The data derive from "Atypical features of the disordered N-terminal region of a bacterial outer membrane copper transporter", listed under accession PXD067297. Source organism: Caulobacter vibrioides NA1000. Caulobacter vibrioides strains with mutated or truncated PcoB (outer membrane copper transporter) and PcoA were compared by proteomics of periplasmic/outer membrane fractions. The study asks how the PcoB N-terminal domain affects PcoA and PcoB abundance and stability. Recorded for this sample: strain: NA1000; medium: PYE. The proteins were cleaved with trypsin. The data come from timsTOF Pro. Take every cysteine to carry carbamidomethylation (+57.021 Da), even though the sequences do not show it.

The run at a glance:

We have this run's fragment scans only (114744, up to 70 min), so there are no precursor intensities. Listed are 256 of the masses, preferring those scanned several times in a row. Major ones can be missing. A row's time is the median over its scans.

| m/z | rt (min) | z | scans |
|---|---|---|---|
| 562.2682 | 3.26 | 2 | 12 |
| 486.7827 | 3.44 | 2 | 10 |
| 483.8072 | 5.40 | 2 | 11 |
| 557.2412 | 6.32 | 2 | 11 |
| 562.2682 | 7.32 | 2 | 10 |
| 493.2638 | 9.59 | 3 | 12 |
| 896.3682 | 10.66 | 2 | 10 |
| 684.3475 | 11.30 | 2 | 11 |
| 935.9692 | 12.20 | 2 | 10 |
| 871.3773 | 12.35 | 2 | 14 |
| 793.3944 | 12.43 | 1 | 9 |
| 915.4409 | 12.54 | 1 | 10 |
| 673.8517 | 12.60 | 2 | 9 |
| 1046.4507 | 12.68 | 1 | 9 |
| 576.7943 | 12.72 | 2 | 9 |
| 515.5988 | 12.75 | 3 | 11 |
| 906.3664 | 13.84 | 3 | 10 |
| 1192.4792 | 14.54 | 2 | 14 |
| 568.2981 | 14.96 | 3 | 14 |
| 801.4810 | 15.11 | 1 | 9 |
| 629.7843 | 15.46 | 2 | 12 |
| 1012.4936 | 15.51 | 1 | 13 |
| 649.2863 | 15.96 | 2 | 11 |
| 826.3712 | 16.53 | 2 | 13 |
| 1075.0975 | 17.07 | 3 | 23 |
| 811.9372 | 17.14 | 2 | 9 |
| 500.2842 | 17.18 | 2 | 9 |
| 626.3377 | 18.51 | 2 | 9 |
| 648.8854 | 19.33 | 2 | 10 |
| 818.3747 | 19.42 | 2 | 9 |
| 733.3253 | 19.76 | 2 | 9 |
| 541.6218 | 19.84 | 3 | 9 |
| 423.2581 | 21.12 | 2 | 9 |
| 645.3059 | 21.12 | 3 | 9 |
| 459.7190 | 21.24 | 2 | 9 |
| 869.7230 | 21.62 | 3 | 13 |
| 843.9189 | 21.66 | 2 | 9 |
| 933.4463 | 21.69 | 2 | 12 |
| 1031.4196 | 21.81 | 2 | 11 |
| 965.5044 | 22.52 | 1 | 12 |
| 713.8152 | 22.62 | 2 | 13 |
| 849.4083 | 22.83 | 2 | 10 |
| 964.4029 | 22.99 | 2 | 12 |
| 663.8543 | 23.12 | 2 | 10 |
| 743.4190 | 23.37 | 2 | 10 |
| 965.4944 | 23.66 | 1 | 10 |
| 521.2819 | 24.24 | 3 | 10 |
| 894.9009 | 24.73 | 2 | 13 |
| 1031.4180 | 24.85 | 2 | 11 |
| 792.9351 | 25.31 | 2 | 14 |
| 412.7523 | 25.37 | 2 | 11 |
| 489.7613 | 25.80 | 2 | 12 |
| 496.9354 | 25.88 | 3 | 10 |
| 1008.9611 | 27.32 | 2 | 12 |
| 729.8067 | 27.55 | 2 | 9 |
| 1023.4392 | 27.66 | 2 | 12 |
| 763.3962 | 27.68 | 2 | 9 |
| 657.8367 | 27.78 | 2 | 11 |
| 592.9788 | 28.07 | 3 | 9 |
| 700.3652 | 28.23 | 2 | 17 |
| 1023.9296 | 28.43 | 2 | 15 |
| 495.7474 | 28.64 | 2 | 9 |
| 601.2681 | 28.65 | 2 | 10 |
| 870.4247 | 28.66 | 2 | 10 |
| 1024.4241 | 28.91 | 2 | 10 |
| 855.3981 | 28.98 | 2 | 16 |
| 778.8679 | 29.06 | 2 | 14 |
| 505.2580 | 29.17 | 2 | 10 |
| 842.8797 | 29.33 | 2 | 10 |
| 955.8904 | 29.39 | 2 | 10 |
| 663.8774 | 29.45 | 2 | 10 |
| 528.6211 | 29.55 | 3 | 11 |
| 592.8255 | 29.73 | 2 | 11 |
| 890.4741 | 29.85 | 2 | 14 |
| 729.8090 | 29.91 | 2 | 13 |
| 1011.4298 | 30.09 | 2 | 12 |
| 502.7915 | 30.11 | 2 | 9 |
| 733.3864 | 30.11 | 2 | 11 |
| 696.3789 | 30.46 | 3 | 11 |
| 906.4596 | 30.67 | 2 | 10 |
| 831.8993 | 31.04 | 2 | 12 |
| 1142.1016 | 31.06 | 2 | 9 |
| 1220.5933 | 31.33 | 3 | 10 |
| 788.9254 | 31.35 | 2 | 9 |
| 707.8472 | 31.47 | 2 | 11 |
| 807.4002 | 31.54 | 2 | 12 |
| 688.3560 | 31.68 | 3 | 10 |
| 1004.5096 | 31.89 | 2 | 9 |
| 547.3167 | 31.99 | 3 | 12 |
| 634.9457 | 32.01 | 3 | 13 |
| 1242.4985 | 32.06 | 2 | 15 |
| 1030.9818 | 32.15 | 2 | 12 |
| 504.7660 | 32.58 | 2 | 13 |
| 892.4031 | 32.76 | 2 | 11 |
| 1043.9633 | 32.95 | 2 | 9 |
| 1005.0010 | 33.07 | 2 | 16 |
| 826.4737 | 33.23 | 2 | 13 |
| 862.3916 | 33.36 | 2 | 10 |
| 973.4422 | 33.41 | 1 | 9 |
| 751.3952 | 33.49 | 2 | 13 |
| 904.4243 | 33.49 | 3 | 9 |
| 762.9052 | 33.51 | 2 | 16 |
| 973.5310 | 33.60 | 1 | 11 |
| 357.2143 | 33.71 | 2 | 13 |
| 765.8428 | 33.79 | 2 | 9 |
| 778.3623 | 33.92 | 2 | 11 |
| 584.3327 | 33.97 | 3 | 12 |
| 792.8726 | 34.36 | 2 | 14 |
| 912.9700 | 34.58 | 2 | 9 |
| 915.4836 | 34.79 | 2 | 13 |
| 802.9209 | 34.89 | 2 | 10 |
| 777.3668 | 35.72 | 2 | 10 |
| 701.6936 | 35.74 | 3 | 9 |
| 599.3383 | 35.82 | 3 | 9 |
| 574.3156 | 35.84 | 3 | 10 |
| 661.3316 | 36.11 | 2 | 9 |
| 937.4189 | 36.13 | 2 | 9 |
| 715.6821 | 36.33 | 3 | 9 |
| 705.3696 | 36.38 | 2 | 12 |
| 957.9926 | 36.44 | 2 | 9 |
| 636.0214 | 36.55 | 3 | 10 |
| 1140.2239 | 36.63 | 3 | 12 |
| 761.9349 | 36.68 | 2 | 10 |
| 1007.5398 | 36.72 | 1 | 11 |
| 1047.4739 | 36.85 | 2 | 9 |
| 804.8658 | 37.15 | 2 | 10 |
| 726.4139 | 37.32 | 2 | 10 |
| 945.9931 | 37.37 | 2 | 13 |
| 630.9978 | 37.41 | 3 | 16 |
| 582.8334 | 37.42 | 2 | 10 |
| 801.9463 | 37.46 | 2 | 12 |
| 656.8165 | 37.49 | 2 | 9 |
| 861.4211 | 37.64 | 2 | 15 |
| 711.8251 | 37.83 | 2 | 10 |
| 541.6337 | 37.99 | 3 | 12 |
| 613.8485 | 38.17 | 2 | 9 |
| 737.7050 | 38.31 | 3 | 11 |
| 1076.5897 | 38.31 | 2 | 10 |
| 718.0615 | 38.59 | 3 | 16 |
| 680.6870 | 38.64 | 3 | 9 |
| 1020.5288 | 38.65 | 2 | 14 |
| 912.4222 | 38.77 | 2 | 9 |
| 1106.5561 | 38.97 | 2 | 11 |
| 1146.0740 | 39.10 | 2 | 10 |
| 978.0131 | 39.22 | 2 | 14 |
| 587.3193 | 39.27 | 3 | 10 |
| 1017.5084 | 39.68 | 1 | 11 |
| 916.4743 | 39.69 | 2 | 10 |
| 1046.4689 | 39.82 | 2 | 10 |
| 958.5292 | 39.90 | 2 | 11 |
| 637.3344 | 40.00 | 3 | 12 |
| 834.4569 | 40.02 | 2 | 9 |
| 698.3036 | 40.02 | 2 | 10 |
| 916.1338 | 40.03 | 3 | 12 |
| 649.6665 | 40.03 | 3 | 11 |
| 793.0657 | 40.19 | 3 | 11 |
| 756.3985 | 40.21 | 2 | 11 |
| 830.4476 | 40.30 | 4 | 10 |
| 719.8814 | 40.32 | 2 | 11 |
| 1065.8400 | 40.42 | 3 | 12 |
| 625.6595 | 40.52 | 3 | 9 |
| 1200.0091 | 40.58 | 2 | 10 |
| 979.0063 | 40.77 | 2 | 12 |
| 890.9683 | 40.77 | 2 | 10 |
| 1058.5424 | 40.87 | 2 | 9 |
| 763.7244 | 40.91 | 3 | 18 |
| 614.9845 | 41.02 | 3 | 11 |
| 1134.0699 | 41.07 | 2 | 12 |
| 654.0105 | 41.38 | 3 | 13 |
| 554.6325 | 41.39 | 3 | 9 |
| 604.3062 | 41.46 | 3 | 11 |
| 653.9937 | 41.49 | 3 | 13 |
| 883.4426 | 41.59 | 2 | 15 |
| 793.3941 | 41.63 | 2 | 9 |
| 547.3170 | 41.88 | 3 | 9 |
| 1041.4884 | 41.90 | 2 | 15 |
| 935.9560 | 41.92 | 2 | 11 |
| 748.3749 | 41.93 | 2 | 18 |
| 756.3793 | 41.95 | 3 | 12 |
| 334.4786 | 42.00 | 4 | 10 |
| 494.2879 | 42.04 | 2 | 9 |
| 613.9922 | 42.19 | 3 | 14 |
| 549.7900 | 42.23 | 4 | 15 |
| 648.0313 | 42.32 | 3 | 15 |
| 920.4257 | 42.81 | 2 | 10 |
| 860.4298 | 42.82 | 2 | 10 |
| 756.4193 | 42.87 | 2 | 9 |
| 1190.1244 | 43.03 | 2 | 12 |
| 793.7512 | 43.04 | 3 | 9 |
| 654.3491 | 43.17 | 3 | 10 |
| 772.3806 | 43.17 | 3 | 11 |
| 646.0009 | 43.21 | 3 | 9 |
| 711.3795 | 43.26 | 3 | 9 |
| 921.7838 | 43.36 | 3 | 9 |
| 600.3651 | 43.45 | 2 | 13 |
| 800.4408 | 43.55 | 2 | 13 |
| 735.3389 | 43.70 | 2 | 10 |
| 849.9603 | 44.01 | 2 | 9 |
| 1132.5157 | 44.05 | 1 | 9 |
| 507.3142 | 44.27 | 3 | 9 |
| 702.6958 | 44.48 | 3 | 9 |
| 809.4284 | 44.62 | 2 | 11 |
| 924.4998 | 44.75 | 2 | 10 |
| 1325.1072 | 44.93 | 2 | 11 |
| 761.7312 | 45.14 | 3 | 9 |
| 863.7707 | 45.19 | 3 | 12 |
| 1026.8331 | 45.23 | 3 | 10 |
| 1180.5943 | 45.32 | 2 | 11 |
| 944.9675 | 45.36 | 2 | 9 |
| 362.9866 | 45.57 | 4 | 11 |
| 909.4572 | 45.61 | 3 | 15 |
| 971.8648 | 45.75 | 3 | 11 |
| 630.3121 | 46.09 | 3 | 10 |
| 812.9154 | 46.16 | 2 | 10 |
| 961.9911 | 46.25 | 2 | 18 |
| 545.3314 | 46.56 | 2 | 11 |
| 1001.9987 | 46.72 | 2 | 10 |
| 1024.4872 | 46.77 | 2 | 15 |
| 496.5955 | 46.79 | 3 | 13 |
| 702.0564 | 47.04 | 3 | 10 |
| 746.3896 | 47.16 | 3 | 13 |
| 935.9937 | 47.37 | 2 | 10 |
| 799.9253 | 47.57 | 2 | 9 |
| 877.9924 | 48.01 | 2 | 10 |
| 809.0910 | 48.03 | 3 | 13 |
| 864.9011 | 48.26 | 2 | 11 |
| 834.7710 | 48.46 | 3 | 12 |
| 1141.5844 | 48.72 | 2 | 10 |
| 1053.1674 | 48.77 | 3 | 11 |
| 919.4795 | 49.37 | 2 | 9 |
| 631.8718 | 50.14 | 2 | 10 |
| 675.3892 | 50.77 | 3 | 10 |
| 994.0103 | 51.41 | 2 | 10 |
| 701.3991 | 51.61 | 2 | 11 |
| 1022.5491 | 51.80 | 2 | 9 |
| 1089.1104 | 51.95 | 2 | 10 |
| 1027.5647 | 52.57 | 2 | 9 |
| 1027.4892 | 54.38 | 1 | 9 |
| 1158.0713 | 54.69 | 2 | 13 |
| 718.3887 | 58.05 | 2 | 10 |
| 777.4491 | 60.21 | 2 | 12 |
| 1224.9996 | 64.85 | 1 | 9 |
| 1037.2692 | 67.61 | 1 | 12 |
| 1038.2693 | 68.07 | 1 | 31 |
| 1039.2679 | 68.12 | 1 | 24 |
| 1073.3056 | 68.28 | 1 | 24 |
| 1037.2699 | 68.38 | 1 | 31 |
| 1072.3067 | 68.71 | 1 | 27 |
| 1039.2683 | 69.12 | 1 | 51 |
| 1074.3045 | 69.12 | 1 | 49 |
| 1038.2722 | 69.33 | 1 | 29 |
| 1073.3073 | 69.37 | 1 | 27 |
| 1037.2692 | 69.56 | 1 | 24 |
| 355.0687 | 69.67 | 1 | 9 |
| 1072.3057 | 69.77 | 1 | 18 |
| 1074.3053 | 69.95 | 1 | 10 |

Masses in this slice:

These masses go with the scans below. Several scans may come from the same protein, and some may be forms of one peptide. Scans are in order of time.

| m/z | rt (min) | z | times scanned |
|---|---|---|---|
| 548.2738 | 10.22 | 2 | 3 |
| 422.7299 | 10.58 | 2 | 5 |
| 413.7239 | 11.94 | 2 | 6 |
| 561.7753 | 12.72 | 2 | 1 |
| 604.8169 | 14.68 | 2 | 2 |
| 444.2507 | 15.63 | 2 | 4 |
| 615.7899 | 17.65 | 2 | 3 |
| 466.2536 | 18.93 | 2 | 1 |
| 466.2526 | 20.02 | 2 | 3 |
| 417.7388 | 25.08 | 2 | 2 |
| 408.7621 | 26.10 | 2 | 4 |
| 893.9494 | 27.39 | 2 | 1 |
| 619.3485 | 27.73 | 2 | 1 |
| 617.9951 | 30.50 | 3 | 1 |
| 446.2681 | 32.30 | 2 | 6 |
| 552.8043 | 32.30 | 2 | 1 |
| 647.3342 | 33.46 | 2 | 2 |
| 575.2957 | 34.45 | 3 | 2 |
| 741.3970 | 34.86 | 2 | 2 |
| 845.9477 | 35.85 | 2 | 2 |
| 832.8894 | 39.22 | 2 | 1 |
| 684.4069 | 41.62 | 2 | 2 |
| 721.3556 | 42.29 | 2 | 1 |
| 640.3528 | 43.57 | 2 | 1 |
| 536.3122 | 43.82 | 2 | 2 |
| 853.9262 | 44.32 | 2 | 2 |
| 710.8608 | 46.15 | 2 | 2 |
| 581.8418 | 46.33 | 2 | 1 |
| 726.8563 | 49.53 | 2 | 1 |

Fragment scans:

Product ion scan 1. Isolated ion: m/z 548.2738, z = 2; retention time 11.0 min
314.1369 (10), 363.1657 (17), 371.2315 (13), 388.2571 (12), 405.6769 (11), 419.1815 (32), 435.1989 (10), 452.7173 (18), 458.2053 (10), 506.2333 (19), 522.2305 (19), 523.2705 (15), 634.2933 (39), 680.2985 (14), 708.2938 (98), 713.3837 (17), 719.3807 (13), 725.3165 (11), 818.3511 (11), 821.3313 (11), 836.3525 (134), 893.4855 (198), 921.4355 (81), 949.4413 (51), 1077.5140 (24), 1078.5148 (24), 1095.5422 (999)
Interpretation: SDYRGEQLK
Confidence: very strong
Other possibilities: none found
Annotation: precursor 1095.5422 | y7 893.4855 | b7 836.3525 | b6 708.2938 | b8 949.4413 | b4 522.2305 | YRGE internal 506.2333 | a6 680.2985 | y3-NH3 371.2315 | y3 388.2571 | b7-H2O 818.3511 | DYR internal 435.1989

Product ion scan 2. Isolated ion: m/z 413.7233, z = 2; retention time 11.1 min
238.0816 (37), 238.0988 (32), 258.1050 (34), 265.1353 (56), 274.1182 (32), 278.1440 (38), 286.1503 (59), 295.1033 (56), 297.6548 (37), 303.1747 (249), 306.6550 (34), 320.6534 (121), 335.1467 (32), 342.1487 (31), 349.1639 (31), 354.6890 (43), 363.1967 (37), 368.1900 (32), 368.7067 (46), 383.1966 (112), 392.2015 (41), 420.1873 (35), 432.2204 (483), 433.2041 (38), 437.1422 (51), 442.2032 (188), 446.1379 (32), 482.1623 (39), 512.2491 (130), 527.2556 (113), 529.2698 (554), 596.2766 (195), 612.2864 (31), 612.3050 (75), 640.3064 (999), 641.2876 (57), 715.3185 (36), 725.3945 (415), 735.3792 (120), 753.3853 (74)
Interpretation: TIT[Dehydrated]PEQR
Confidence: strong
Other possibilities: none found
Annotation: y4 529.2698 | y3 432.2204 | y6 725.3945 | y2 303.1747 | y4-NH3 512.2491 | y5 612.3050 | y2-NH3 286.1503 | y4²⁺ 265.1353 | y6-NH3²⁺ 354.6890 | y5-H2O²⁺ 297.6548 | y6²⁺ 363.1967 | EQ internal 258.1050 | y5²⁺ 306.6550

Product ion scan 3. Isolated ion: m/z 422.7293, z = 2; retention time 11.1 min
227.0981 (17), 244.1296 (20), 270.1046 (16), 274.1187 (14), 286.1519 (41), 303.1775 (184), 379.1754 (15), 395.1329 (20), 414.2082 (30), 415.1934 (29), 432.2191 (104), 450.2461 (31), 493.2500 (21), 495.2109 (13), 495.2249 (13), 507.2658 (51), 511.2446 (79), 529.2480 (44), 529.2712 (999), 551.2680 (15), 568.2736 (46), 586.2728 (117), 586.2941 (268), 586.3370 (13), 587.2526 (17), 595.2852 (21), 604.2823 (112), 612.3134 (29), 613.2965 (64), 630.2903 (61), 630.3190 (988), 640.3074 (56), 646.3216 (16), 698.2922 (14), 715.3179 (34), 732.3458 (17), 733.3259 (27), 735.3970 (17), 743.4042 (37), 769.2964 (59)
Compared with scan 2, this peptide measures about 18.01 Da heavier. Recurring here: that scan's y2, y3 and y4. Moved by the same mass: that scan's y5 to 630.3190, y6 to 743.4042.
Interpretation: TITPEQR
Confidence: strong
Other possibilities: none found
Annotation: y4 529.2712 | y5 630.3190 | y2 303.1775 | y3 432.2191 | y5-NH3 613.2965 | y2-NH3 286.1519 | y6 743.4042 | y3-H2O 414.2082 | y5-H2O 612.3134 | y3-NH3 415.1934

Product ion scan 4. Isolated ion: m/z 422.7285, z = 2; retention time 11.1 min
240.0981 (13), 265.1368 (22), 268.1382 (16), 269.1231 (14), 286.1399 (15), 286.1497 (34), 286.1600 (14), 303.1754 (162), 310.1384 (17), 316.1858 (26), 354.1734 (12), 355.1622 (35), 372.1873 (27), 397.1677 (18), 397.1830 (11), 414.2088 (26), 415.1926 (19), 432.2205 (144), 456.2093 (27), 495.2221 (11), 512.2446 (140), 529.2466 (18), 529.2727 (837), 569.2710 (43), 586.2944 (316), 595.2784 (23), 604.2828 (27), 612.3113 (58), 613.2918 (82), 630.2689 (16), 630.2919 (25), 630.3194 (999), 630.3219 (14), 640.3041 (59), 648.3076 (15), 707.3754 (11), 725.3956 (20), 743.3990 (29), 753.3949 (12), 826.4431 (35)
Same precursor as scan 3 and at about the same time. The peaks in common include that scan's y2, y3, y4, y5 and y6.
Interpretation: TITPEQR
Confidence: strong
Other possibilities: none found
Annotation: y5 630.3194 | y4 529.2727 | y2 303.1754 | y3 432.2205 | y4-NH3 512.2446 | y5-NH3 613.2918 | y5-H2O 612.3113 | PEQ internal 355.1622 | y2-NH3 286.1497 | y6 743.3990 | TPEQ internal 456.2093 | precursor-NH3²⁺ 414.2088 | b3 316.1858 | y4²⁺ 265.1368 | y6-H2O 725.3956 | y3-NH3 415.1926

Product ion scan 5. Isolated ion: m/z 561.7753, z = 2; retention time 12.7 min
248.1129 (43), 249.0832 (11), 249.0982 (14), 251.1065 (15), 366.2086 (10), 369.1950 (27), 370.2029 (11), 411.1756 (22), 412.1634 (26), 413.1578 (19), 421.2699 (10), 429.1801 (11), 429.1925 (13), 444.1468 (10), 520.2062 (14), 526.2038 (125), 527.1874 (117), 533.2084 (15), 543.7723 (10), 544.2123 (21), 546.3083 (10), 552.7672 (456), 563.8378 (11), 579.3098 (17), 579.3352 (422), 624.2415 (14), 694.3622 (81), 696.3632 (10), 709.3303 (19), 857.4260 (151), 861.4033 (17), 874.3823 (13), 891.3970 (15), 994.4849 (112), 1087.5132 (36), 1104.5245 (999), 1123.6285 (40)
Interpretation: QHYDPLHGR
Confidence: very strong
Other possibilities: none found
Annotation: precursor-H2O²⁺ 552.7672 | y5 579.3352 | y7 857.4260 | b4-H2O 526.2038 | b4-NH3 527.1874 | y8 994.4849 | y6 694.3622 | b2-H2O 248.1129 | y3 369.1950 | b3-NH3 412.1634 | b3-H2O 411.1756 | b4 544.2123 | b7 891.3970 | b2-NH3 249.0982 | b5-NH3 624.2415 | b3 429.1925 | b7-NH3 874.3823

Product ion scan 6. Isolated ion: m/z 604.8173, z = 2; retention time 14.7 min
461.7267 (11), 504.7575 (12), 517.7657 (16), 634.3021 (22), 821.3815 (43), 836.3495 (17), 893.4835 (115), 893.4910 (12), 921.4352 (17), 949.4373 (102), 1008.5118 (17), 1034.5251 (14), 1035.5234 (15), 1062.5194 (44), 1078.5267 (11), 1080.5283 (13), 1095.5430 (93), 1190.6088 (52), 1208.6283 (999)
Compared with scan 1, this peptide measures about 113.09 Da heavier. Recurring here: scan 1's y7. Shifted by that mass: that scan's b6 to 821.3815 (b7 here), b7 to 949.4373 (b8 here), b8 to 1062.5194 (b9 here).
Interpretation: ISDYRGEQLK
Confidence: very strong
Other possibilities: none found
Annotation: precursor 1208.6283 | y7 893.4835 | b8 949.4373 | y9 1095.5430 | b9 1062.5194 | b7 821.3815 | y8 1008.5118 | a9 13C 1035.5234 | a9 1034.5251 | y8²⁺ 504.7575

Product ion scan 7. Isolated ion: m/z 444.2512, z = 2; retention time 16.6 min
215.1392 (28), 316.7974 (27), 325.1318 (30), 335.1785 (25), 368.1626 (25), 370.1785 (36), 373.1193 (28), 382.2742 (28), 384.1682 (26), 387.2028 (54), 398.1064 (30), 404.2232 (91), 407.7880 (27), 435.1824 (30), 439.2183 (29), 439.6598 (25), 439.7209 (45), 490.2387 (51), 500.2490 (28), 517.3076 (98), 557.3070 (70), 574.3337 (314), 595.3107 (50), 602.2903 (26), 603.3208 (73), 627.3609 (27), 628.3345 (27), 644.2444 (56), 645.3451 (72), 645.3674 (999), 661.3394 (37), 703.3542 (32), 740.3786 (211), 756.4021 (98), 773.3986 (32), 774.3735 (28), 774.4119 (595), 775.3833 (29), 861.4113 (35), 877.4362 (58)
Interpretation: IEAGLTQR
Confidence: very strong
Other possibilities: none found
Annotation: y6 645.3674 | y7 774.4119 | y5 574.3337 | y4 517.3076 | y7-H2O 756.4021 | y3 404.2232 | y5-NH3 557.3070 | y3-NH3 387.2028 | a2 215.1392 | y6-H2O 627.3609 | y6-NH3 628.3345
Probable co-eluting peptide: MIIVHHLNNSR, charge 3, m/z 445.24; its peaks: y4 490.2387 | y5 603.3208 | y6 740.3786 | y7 877.4362

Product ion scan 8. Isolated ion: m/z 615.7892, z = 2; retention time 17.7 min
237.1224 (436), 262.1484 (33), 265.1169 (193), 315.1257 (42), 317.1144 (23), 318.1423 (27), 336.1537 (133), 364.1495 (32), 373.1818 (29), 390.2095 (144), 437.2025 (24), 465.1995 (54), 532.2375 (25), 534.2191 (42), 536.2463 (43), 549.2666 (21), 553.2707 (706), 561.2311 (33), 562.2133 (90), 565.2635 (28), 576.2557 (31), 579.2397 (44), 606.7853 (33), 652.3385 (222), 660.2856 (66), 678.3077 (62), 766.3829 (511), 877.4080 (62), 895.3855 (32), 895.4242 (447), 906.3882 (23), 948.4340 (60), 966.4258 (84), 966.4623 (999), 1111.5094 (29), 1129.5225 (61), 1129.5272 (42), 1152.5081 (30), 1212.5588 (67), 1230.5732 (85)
Interpretation: TYAENVYQSR
Confidence: very strong
Other possibilities: none found
Annotation: y8 966.4623 | y4 553.2707 | y6 766.3829 | y7 895.4242 | a2 237.1224 | y5 652.3385 | b2 265.1169 | y3 390.2095 | b3 336.1537 | b5-NH3 562.2133 | precursor 1230.5732 | y7-H2O 877.4080 | b6 678.3077 | b4 465.1995 | b5 579.2397 | y4-NH3 536.2463 | y9 1129.5272 | y2 262.1484 | precursor-H2O²⁺ 606.7853 | b5-H2O 561.2311 | YAE internal 364.1495 | y9-H2O 1111.5094 | y3-NH3 373.1818 | y9²⁺ 565.2635 | b3-H2O 318.1423 | a4 437.2025

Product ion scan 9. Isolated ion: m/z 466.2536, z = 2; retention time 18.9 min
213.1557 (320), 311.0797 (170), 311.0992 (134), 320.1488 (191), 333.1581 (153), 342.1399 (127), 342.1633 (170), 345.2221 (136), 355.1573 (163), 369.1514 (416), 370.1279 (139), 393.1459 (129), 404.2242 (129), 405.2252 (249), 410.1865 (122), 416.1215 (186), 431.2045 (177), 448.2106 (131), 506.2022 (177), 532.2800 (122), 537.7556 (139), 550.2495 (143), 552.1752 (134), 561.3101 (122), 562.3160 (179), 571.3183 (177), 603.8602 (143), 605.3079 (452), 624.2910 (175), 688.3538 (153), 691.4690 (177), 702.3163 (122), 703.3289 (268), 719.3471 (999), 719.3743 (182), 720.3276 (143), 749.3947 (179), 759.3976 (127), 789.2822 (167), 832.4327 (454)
Interpretation: VLNSGGAWK
Confidence: very strong
Other possibilities: none found
Annotation: y7 719.3471 | y8 832.4327 | y6 605.3079 | b2 213.1557 | y3 404.2242 | y7-NH3 702.3163

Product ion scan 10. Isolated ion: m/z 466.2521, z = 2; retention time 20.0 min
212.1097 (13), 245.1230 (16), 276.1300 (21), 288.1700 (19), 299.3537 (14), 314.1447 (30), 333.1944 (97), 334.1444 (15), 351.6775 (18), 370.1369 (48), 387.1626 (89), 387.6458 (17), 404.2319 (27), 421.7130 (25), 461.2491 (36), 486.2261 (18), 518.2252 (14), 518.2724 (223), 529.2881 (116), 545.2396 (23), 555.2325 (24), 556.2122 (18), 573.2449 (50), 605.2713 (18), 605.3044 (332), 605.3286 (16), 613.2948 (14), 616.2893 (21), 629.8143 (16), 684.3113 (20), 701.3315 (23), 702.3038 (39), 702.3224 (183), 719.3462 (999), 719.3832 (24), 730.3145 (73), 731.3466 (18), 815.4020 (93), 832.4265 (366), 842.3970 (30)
The same precursor as scan 9. The peaks in common include scan 9's y3, y6, y7 and y8.
Interpretation: VLNSGGAWK
Confidence: very strong
Other possibilities: none found
Annotation: y7 719.3462 | y8 832.4265 | y6 605.3044 | y5 518.2724 | y7-NH3 702.3224 | y2 333.1944 | y8-NH3 815.4020 | y4 461.2491 | y3 404.2319 | y7-H2O 701.3315

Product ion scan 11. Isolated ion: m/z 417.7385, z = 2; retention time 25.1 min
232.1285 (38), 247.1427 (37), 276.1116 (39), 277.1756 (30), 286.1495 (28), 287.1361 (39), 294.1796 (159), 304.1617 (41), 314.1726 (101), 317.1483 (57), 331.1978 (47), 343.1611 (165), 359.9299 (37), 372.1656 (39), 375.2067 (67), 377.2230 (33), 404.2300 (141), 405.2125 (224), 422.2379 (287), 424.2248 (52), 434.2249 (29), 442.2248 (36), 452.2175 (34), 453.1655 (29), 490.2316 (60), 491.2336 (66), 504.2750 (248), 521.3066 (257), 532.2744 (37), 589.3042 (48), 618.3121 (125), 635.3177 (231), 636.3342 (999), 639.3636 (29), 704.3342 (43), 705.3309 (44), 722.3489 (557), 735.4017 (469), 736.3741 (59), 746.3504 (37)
Interpretation: VVDVQFK
Confidence: very strong
Other possibilities: none found
Annotation: y5 636.3342 | y6 735.4017 | y3 422.2379 | y4 521.3066 | y4-NH3 504.2750 | y3-NH3 405.2125 | DVQ internal 343.1611 | y2 294.1796 | y3-H2O 404.2300 | b3 314.1726 | DVQF internal 490.2316 | VDVQ internal 442.2248

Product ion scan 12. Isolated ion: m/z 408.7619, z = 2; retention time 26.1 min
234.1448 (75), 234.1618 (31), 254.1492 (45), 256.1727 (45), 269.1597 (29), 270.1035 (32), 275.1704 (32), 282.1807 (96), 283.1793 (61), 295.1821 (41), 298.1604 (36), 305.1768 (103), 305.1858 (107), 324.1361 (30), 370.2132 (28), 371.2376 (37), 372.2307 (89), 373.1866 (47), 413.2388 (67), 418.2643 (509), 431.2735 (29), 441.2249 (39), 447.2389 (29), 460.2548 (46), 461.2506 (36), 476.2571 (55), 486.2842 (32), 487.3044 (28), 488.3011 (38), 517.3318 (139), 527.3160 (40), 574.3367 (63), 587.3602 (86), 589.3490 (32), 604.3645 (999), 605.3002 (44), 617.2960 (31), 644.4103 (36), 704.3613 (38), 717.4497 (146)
Interpretation: VISVLASK
Confidence: very strong
Other possibilities: none found
Annotation: y6 604.3645 | y4 418.2643 | y7 717.4497 | y5 517.3318 | y3 305.1858 | b3-H2O 282.1807 | y2 234.1448

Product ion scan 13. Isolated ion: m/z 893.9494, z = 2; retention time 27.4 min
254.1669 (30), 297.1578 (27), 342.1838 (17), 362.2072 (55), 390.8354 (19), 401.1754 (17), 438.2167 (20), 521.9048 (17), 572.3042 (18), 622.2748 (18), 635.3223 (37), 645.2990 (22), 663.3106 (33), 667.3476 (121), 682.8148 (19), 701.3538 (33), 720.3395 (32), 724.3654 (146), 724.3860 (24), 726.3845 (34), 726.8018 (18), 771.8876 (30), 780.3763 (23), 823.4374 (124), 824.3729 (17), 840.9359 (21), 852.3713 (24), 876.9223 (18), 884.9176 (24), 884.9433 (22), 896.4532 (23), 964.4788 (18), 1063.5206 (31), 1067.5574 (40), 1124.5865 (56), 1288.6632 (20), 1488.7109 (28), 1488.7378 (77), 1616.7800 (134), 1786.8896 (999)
Interpretation: AVGASGGYGMLVGPHASQK
Confidence: very strong
Other possibilities: none found
Annotation: precursor 1786.8896 | y7 724.3654 | y17 1616.7800 | y8 823.4374 | y6 667.3476 | y15 1488.7378 | y11 1124.5865 | y3 362.2072 | y10 1067.5574 | y12-H2O²⁺ 635.3223 | b8 663.3106 | y14²⁺ 701.3538 | b9 720.3395 | b12 1063.5206 | y16²⁺ 780.3763 | b8-H2O 645.2990 | precursor-H2O²⁺ 884.9433

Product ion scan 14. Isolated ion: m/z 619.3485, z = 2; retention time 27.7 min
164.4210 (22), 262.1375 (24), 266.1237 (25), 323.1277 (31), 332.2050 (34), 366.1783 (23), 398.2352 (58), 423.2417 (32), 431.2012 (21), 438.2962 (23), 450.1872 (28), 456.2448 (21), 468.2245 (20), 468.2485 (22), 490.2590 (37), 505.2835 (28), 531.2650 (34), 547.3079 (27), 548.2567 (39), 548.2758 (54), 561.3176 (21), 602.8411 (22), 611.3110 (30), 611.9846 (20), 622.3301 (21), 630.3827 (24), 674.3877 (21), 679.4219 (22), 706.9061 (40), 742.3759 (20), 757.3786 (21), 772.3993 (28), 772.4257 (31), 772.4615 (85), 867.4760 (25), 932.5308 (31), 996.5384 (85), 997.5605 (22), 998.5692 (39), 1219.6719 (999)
Interpretation: QLSHVLANLDK
Confidence: strong
Other possibilities: none found
Annotation: y7 772.4615 | y9 996.5384 | b5-NH3 548.2758 | y9-NH3²⁺ 490.2590 | b8-H2O²⁺ 423.2417 | b5-H2O 547.3079 | y2 262.1375

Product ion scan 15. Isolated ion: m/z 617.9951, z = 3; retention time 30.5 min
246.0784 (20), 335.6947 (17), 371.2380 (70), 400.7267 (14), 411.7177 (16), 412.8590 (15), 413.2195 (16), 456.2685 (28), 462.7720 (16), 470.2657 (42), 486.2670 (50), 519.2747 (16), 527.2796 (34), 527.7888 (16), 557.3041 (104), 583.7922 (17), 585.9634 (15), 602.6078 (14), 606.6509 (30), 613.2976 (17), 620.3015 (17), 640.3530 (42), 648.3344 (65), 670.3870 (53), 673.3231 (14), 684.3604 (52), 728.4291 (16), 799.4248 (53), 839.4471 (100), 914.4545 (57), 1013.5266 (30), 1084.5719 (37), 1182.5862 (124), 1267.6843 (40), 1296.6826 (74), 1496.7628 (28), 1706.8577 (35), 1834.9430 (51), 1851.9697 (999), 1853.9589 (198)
Interpretation: KQVFHQAVDELADVPR
Confidence: very strong
Other possibilities: none found
Annotation: precursor 1851.9697 | b10 1182.5862 | y5 557.3041 | b7 839.4471 | y3 371.2380 | b11²⁺ 648.3344 | y8 914.4545 | y7 799.4248 | y6 670.3870 | y4 486.2670 | b5 640.3530 | y10 1084.5719 | y15-NH3 1706.8577 | b9²⁺ 527.2796 | y9 1013.5266 | y13 1496.7628 | y6²⁺ 335.6947 | b7-NH3²⁺ 411.7177

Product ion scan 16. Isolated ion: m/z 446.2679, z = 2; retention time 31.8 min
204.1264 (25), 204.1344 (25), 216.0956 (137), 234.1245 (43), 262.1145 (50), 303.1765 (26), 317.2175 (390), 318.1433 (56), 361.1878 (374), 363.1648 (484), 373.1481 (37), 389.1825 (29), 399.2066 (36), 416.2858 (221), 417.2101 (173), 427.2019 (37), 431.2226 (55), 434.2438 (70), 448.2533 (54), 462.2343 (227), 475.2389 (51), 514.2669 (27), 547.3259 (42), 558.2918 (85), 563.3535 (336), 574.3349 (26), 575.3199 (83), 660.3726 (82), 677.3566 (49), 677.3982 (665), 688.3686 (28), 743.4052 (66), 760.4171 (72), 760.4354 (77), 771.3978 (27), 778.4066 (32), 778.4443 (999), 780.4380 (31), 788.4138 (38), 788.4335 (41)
Interpretation: ITNFVLGK
Confidence: very strong
Other possibilities: none found
Annotation: y7 778.4443 | y6 677.3982 | TNF internal 363.1648 | y3 317.2175 | NFV internal 361.1878 | y5 563.3535 | TNFV internal 462.2343 | y4 416.2858 | TN internal 216.0956 | b5-NH3 558.2918 | b5 575.3199 | y6-NH3 660.3726 | y7-H2O 760.4354 | a5 547.3259 | y2 204.1344

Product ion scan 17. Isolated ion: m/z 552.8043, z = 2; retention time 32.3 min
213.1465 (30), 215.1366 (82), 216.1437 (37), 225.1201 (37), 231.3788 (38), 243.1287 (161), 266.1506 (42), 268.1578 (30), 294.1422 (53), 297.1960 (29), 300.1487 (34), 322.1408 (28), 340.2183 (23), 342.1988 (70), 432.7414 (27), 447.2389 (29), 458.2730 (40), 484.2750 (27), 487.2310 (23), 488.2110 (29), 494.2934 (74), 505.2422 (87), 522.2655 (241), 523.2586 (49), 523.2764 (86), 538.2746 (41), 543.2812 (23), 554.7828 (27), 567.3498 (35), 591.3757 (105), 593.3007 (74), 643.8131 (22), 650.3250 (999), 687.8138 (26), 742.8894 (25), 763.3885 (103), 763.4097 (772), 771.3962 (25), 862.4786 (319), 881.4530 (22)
Interpretation: ELVLGAPSYR
Confidence: very strong
Other possibilities: none found
Annotation: y6 650.3250 | y7 763.4097 | y8 862.4786 | y4 522.2655 | y4-NH3 505.2422 | a2 215.1366 | y5 593.3007 | b5-H2O 494.2934 | b3 342.1988 | b2-H2O 225.1201

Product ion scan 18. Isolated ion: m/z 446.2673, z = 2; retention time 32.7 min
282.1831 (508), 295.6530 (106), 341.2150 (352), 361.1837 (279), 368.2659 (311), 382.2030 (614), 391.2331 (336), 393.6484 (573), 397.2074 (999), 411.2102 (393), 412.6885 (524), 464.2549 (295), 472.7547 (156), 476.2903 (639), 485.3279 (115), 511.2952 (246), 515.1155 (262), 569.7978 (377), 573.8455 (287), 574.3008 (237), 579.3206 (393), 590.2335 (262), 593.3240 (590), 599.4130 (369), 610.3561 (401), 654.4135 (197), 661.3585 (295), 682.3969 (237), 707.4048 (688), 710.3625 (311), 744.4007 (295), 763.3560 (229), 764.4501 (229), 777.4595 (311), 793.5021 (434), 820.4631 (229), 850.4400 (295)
Interpretation: unidentified

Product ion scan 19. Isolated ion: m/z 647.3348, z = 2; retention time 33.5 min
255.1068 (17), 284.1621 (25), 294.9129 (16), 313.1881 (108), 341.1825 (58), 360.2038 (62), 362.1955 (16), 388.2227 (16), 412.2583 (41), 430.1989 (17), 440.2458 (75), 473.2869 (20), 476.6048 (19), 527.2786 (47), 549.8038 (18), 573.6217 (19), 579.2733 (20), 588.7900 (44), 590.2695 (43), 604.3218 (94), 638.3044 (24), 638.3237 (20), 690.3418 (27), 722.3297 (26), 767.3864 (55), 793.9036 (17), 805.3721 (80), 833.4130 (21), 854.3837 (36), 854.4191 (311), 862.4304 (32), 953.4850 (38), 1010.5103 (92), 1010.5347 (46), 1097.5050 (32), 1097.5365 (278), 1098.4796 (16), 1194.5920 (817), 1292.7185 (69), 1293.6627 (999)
Interpretation: VPSGVSYMLANR
Confidence: very strong
Other possibilities: none found
Annotation: precursor 1293.6627 | y11 1194.5920 | y7 854.4191 | y10 1097.5365 | a4 313.1881 | y5 604.3218 | y9 1010.5103 | b5 440.2458 | y3 360.2038 | b4 341.1825 | y6 767.3864 | b6 527.2786 | y11-H2O²⁺ 588.7900 | a5 412.2583 | y8 953.4850 | b7 690.3418 | b3 284.1621 | precursor-H2O²⁺ 638.3237 | y4 473.2869

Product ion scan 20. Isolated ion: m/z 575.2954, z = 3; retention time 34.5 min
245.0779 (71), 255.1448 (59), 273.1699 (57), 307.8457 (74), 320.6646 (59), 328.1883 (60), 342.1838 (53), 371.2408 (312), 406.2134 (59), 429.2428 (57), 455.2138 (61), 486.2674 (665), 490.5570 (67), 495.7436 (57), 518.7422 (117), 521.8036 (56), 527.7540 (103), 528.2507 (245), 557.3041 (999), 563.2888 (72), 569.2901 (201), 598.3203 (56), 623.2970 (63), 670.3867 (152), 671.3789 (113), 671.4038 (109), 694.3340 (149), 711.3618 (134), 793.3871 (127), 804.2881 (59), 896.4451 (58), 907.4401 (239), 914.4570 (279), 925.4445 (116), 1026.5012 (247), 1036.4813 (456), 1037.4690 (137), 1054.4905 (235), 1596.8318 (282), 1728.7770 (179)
Compared with scan 15, this peptide measures about 128.10 Da lighter. Recurring here: scan 15's y3, y4, y5, y6 and y8. Moved by the same mass: scan 15's b7 to 711.3618 (b6 here), b10 to 1054.4905 (b9 here).
Interpretation: QVFHQAVDELADVPR
Confidence: very strong
Other possibilities: none found
Annotation: y5 557.3041 | y4 486.2674 | b9-H2O 1036.4813 | y3 371.2408 | y8 914.4570 | a9 1026.5012 | b8-H2O 907.4401 | b9 1054.4905 | precursor-H2O³⁺ 569.2901 | y6 670.3867 | b6-NH3 694.3340 | b9-NH3 1037.4690 | b6 711.3618 | b7-NH3 793.3871 | b9-H2O²⁺ 518.7422 | b8 925.4445 | b9²⁺ 527.7540 | DE internal 245.0779 | b5-NH3 623.2970 | b5²⁺ 320.6646 | y2-NH3 255.1448 | y8-H2O 896.4451

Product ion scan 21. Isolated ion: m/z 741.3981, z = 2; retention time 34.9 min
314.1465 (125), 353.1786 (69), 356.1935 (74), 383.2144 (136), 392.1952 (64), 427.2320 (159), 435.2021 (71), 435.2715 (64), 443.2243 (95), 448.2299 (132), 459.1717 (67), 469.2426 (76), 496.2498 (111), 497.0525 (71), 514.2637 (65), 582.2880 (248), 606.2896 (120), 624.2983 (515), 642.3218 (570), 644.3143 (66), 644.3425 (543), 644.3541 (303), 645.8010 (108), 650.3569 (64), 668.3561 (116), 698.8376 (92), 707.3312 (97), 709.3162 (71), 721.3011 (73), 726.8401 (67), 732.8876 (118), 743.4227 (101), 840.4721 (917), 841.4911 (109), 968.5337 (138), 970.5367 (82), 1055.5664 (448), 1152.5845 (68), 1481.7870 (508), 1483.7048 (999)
Interpretation: AGGQLSQPVPVSWR
Confidence: very strong
Other possibilities: none found
Annotation: y7 840.4721 | b7 642.3218 | precursor 1481.7870 | y9 1055.5664 | y5 644.3541 | b5 427.2320 | y8 968.5337 | y3 448.2299 | b4 314.1465 | precursor-NH3²⁺ 732.8876 | b6-H2O 496.2498 | y6 743.4227 | GGQL internal 356.1935 | b6 514.2637

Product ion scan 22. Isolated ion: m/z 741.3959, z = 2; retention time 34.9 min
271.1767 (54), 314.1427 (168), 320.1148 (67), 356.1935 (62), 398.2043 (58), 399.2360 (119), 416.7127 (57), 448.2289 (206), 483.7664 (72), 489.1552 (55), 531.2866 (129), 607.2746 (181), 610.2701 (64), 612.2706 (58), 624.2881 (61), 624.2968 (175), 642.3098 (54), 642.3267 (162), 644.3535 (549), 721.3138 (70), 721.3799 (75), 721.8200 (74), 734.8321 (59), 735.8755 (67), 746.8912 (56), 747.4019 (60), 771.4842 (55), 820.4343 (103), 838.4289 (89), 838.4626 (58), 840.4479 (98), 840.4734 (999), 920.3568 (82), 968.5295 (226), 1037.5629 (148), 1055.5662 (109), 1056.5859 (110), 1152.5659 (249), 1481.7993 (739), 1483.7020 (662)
Same precursor as scan 21 and at about the same time. Recurring here: that scan's b4, b7, y3, y5, y7, y8 and y9.
Interpretation: AGGQLSQPVPVSWR
Confidence: strong
Other possibilities: none found
Annotation: y7 840.4734 | y5 644.3535 | y8 968.5295 | y3 448.2289 | b4 314.1427 | b7 642.3267 | y9-H2O 1037.5629 | y9 1055.5662 | b9-H2O 820.4343 | b9 838.4289 | GGQL internal 356.1935

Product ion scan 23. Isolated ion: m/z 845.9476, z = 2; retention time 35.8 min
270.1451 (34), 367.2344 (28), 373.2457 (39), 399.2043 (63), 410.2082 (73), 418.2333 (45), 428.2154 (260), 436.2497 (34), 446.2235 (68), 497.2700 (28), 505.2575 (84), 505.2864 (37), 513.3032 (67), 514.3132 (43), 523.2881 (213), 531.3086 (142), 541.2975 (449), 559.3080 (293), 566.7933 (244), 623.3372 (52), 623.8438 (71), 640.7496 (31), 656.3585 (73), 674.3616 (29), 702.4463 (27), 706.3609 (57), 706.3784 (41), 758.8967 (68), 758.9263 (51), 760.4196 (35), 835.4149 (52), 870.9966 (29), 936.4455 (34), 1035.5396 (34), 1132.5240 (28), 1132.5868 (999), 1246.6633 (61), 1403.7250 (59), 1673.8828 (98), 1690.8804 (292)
Interpretation: SSIGTLPVTETVTETR
Confidence: very strong
Other possibilities: none found
Annotation: y10 1132.5868 | b6-H2O 541.2975 | b6 559.3080 | precursor 1690.8804 | b5-H2O 428.2154 | y10²⁺ 566.7933 | b7 656.3585 | y11²⁺ 13C 623.8438 | b5 446.2235 | y13 1403.7250 | y11²⁺ 623.3372 | y7 835.4149 | y14²⁺ 758.9263 | y6 706.3784 | b3-H2O 270.1451 | y8 936.4455 | y9 1035.5396

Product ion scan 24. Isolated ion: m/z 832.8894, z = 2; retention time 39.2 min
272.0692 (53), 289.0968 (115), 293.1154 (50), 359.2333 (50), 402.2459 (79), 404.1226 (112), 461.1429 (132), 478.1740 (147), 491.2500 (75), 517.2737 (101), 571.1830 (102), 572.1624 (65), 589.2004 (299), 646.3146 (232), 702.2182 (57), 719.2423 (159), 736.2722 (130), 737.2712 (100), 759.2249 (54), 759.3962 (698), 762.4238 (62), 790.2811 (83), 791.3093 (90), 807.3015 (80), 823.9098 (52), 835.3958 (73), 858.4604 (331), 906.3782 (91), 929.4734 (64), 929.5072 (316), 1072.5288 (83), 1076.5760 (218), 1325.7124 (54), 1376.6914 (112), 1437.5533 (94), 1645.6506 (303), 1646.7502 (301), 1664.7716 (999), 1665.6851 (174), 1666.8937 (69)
Interpretation: CQDGQFAVLEDNLR
Confidence: very strong
Other possibilities: none found
Annotation: precursor 1664.7716 | y6 759.3962 | y7 858.4604 | y8 929.5072 | b5 589.2004 | y5 646.3146 | y9 1076.5760 | b6-NH3 719.2423 | b4 461.1429 | b6 736.2722 | b2 289.0968 | b3 404.1226 | y12 1376.6914 | b5-H2O 571.1830 | y4 517.2737 | b6 13C 737.2712 | b8 906.3782 | b7-NH3 790.2811 | b7 807.3015 | y3 402.2459 | b2-NH3 272.0692

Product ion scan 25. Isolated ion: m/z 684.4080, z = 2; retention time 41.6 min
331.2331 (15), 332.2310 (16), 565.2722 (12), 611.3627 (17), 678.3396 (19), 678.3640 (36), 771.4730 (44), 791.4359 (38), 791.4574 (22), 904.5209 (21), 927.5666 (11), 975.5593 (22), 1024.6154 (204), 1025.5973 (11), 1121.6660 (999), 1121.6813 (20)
Interpretation: FVPPGVAQQLLAK
Confidence: strong
Other possibilities: none found
Annotation: y11 1121.6660 | y10 1024.6154 | y7 771.4730 | y3 331.2331 | y9 927.5666

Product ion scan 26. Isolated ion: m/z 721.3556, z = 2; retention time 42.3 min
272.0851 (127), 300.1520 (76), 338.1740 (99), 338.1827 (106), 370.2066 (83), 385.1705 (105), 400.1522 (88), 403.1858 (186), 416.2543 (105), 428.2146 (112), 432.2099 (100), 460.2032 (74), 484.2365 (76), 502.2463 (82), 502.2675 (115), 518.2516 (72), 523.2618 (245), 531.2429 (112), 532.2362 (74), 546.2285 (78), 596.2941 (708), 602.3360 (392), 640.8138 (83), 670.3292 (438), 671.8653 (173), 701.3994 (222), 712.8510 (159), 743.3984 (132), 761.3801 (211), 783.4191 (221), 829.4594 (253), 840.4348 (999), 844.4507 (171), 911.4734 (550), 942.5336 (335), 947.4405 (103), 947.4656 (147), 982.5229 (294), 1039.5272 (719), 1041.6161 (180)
Interpretation: DSSLGAAGLFNAYR
Confidence: very strong
Other possibilities: none found
Annotation: y7 840.4348 | y10 1039.5272 | y8 911.4734 | y5 670.3292 | y9 982.5229 | y4 523.2618 | y6 783.4191 | b4 403.1858 | precursor-NH3²⁺ 712.8510 | b3-H2O 272.0851 | b6 531.2429 | y2 338.1827 | b4-H2O 385.1705 | a5 432.2099 | b5 460.2032

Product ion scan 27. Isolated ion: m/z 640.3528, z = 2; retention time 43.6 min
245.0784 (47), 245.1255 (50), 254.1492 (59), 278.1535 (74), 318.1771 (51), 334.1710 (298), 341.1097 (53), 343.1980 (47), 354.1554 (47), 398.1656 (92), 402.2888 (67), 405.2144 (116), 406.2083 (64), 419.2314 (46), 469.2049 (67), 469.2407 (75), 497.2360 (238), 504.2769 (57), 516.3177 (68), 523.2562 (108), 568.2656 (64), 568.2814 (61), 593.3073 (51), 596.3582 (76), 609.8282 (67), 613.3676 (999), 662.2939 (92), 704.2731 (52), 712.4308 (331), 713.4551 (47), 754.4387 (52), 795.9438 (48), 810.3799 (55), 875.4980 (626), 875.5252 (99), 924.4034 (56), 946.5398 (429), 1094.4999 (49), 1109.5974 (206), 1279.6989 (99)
Interpretation: AVYAYVPDIIR
Confidence: very strong
Other possibilities: none found
Annotation: y5 613.3676 | y7 875.4980 | y8 946.5398 | y6 712.4308 | b3 334.1710 | y9 1109.5974 | b4 405.2144 | precursor 1279.6989 | y4 516.3177 | b5 568.2814

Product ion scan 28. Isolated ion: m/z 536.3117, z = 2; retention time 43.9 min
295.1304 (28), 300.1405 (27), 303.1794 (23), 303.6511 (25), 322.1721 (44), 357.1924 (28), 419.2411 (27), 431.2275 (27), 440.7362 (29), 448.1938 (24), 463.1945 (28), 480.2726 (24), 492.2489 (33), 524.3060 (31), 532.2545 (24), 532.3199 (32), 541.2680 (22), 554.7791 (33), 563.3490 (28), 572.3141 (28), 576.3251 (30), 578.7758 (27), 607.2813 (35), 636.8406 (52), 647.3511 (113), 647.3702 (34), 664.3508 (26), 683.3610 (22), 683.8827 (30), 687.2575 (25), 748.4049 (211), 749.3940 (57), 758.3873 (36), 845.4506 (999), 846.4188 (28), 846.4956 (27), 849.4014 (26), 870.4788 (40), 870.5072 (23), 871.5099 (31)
Interpretation: IIPTDLFPR
Confidence: very strong
Other possibilities: none found
Annotation: y7 845.4506 | y6 748.4049 | y5 647.3511 | y4 532.3199 | y3 419.2411

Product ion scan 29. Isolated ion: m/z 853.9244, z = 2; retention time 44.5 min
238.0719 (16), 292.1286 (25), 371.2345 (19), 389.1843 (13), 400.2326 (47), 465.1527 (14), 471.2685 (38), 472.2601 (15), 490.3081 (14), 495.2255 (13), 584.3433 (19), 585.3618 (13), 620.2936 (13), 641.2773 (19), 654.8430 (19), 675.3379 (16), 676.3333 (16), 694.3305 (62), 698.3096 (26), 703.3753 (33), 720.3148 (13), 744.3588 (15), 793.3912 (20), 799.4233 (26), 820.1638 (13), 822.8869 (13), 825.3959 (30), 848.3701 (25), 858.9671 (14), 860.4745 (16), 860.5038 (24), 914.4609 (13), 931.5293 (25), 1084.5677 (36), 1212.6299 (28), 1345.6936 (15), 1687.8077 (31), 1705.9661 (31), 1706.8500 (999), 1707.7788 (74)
Compared with scan 20, this peptide measures about 17.03 Da lighter. Recurring here: scan 20's y3 and y8. Moved by the same mass: scan 20's b6 to 694.3305.
Interpretation: [Gln->pyro-Glu]-QVFHQAVDELADVPR
Confidence: strong
Other possibilities: none found
Annotation: b6 694.3305 | y10 1084.5677 | y11 1212.6299 | y7 799.4233 | b7 793.3912 | y3 371.2345 | b6-H2O 676.3333 | y12²⁺ 675.3379 | b4 495.2255 | y8 914.4609
Probable co-eluting peptide: YQADGELAYILAPQR, charge 2, m/z 854.44; its peaks: b2 292.1286 | y5 584.3433 | b8 848.3701 | y8 931.5293 | y12 1345.6936

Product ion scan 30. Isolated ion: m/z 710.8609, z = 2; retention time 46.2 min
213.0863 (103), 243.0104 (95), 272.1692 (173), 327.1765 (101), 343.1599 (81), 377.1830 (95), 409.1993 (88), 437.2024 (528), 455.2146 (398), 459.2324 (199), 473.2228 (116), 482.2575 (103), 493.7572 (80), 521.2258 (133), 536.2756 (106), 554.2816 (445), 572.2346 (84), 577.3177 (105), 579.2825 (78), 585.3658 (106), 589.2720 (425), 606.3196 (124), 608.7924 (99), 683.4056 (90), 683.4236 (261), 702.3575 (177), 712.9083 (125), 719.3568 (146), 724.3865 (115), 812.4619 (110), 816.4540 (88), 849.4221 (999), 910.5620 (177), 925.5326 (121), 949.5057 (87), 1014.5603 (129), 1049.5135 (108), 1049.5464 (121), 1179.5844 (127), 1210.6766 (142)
Interpretation: EIETVFLMADPR
Confidence: very strong
Other possibilities: none found
Annotation: y7 849.4221 | b5-H2O 554.2816 | y5 589.2720 | b4-H2O 455.2146 | y6 702.3575 | y2 272.1692 | b6 719.3568 | y9 1049.5464 | b4 473.2228 | DP internal 213.0863

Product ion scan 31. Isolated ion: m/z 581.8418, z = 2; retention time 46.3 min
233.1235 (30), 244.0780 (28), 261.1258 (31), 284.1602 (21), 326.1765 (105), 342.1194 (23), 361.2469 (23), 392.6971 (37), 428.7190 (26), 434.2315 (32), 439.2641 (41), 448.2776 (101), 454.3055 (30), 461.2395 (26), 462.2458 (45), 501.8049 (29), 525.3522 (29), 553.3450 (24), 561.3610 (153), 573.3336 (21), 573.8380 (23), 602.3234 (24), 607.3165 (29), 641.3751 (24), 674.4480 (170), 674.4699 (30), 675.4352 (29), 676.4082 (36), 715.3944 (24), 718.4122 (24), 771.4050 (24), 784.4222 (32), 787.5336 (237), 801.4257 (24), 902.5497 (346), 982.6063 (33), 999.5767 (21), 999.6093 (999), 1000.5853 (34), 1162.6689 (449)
Interpretation: YPDLLLSTLK
Confidence: very strong
Other possibilities: none found
Annotation: y9 999.6093 | precursor 1162.6689 | y8 902.5497 | y7 787.5336 | y6 674.4480 | y5 561.3610 | y4 448.2776 | b7-H2O 784.4222 | b2 261.1258 | b6 715.3944 | b5 602.3234 | y3 361.2469 | precursor-NH3²⁺ 13C 573.8380 | precursor-NH3²⁺ 573.3336

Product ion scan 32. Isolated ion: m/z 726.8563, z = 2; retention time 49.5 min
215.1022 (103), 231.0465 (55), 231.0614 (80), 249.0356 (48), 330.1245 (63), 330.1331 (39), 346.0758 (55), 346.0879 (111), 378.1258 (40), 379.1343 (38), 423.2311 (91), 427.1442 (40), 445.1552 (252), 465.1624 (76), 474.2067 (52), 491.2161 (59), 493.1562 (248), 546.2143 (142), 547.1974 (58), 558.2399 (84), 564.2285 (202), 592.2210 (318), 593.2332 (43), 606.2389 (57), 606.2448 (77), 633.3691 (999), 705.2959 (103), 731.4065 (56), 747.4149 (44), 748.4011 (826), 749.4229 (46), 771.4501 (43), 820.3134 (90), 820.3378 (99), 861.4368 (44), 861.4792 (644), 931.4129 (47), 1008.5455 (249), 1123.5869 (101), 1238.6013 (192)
Interpretation: VDDDFIDPLTFR
Confidence: very strong
Other possibilities: none found
Annotation: y5 633.3691 | y6 748.4011 | y7 861.4792 | b5 592.2210 | b4 445.1552 | y8 1008.5455 | DDDF internal 493.1562 | a5 564.2285 | y10 1238.6013 | DDD internal 346.0879 | b6 705.2959 | b2 215.1022 | y9 1123.5869 | b7 820.3378 | y3 423.2311 | DD internal 231.0614 | DDF internal 378.1258 | b4-H2O 427.1442 | b3 330.1331

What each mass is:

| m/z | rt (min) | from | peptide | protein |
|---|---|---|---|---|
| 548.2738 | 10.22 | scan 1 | SDYRGEQLK | Organic solvent resistance transport system Ttg2D protein (A0A0H3CD94) |
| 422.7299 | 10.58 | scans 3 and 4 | TITPEQR | Organic solvent resistance transport system Ttg2D protein (A0A0H3CD94) |
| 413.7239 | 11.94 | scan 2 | TIT[Dehydrated]PEQR | Organic solvent resistance transport system Ttg2D protein (A0A0H3CD94) |
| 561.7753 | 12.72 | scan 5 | QHYDPLHGR | Circularly permuted ATP-grasp type 2 protein (A0A0H3C758) |
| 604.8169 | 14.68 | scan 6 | ISDYRGEQLK | Organic solvent resistance transport system Ttg2D protein (A0A0H3CD94) |
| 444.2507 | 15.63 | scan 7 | IEAGLTQR | Circularly permuted ATP-grasp type 2 protein (A0A0H3C758) |
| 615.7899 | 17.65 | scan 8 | TYAENVYQSR | Organic solvent resistance transport system Ttg2D protein (A0A0H3CD94) |
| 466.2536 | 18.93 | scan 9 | VLNSGGAWK | Organic solvent resistance transport system Ttg2D protein (A0A0H3CD94) |
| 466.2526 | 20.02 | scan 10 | VLNSGGAWK | Organic solvent resistance transport system Ttg2D protein (A0A0H3CD94) |
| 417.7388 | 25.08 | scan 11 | VVDVQFK | Organic solvent resistance transport system Ttg2D protein (A0A0H3CD94) |
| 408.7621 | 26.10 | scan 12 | VISVLASK | Organic solvent resistance transport system Ttg2D protein (A0A0H3CD94) |
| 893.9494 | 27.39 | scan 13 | AVGASGGYGMLVGPHASQK | Circularly permuted ATP-grasp type 2 protein (A0A0H3C758) |
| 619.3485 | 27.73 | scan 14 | QLSHVLANLDK | Circularly permuted ATP-grasp type 2 protein (A0A0H3C758) |
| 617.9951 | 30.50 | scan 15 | KQVFHQAVDELADVPR | Organic solvent resistance transport system Ttg2D protein (A0A0H3CD94) |
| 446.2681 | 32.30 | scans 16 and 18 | ITNFVLGK | Organic solvent resistance transport system Ttg2D protein (A0A0H3CD94) |
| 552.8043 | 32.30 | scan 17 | ELVLGAPSYR | Circularly permuted ATP-grasp type 2 protein (A0A0H3C758) |
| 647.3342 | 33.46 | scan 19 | VPSGVSYMLANR | Circularly permuted ATP-grasp type 2 protein (A0A0H3C758) |
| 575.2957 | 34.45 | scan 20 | QVFHQAVDELADVPR | Organic solvent resistance transport system Ttg2D protein (A0A0H3CD94) |
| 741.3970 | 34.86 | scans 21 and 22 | AGGQLSQPVPVSWR | Organic solvent resistance transport system Ttg2D protein (A0A0H3CD94) |
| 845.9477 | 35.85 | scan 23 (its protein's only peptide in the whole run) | SSIGTLPVTETVTETR | Proton/sodium-glutamate symport protein (A0A0H3C8S5) (rests on one peptide) |
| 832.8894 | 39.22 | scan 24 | CQDGQFAVLEDNLR | Circularly permuted ATP-grasp type 2 protein (A0A0H3C758) |
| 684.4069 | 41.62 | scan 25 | FVPPGVAQQLLAK | coaD |
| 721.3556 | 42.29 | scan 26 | DSSLGAAGLFNAYR | Circularly permuted ATP-grasp type 2 protein (A0A0H3C758) |
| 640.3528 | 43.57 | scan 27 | AVYAYVPDIIR | Circularly permuted ATP-grasp type 2 protein (A0A0H3C758) |
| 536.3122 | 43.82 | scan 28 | IIPTDLFPR | Circularly permuted ATP-grasp type 2 protein (A0A0H3C758) |
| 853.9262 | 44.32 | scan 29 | [Gln->pyro-Glu]-QVFHQAVDELADVPR | Organic solvent resistance transport system Ttg2D protein (A0A0H3CD94) |
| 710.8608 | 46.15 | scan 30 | EIETVFLMADPR | coaD |
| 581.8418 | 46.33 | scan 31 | YPDLLLSTLK | Circularly permuted ATP-grasp type 2 protein (A0A0H3C758) |
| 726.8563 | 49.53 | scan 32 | VDDDFIDPLTFR | Circularly permuted ATP-grasp type 2 protein (A0A0H3C758) |

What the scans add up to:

- Scans 1, 2, 3, 4, 6, 8, 9, 10, 11, 12, 15, 16, 20, 21, 22 and 29: 11 peptides of Organic solvent resistance transport system Ttg2D protein (CCNA_03807, A0A0H3CD94). These scans cover residues 58-65, 73-96, 100-106, 115-134 and 153-182 of its 220 residues.
- Scans 5, 7, 13, 14, 17, 19, 24, 26, 27, 28, 31 and 32: 12 peptides of Circularly permuted ATP-grasp type 2 protein (CCNA_01674, A0A0H3C758). These scans cover residues 39-47, 86-94, 104-111, 137-146, 170-195, 217-226, 295-306, 308-321, 340-350, 372-382 and 387-405 of its 506 residues.
- Scans 25 and 30: 2 peptides of Phosphopantetheine adenylyltransferase (coaD, B8GVE7). These scans cover residues 114-125 and 147-159 of its 163 residues.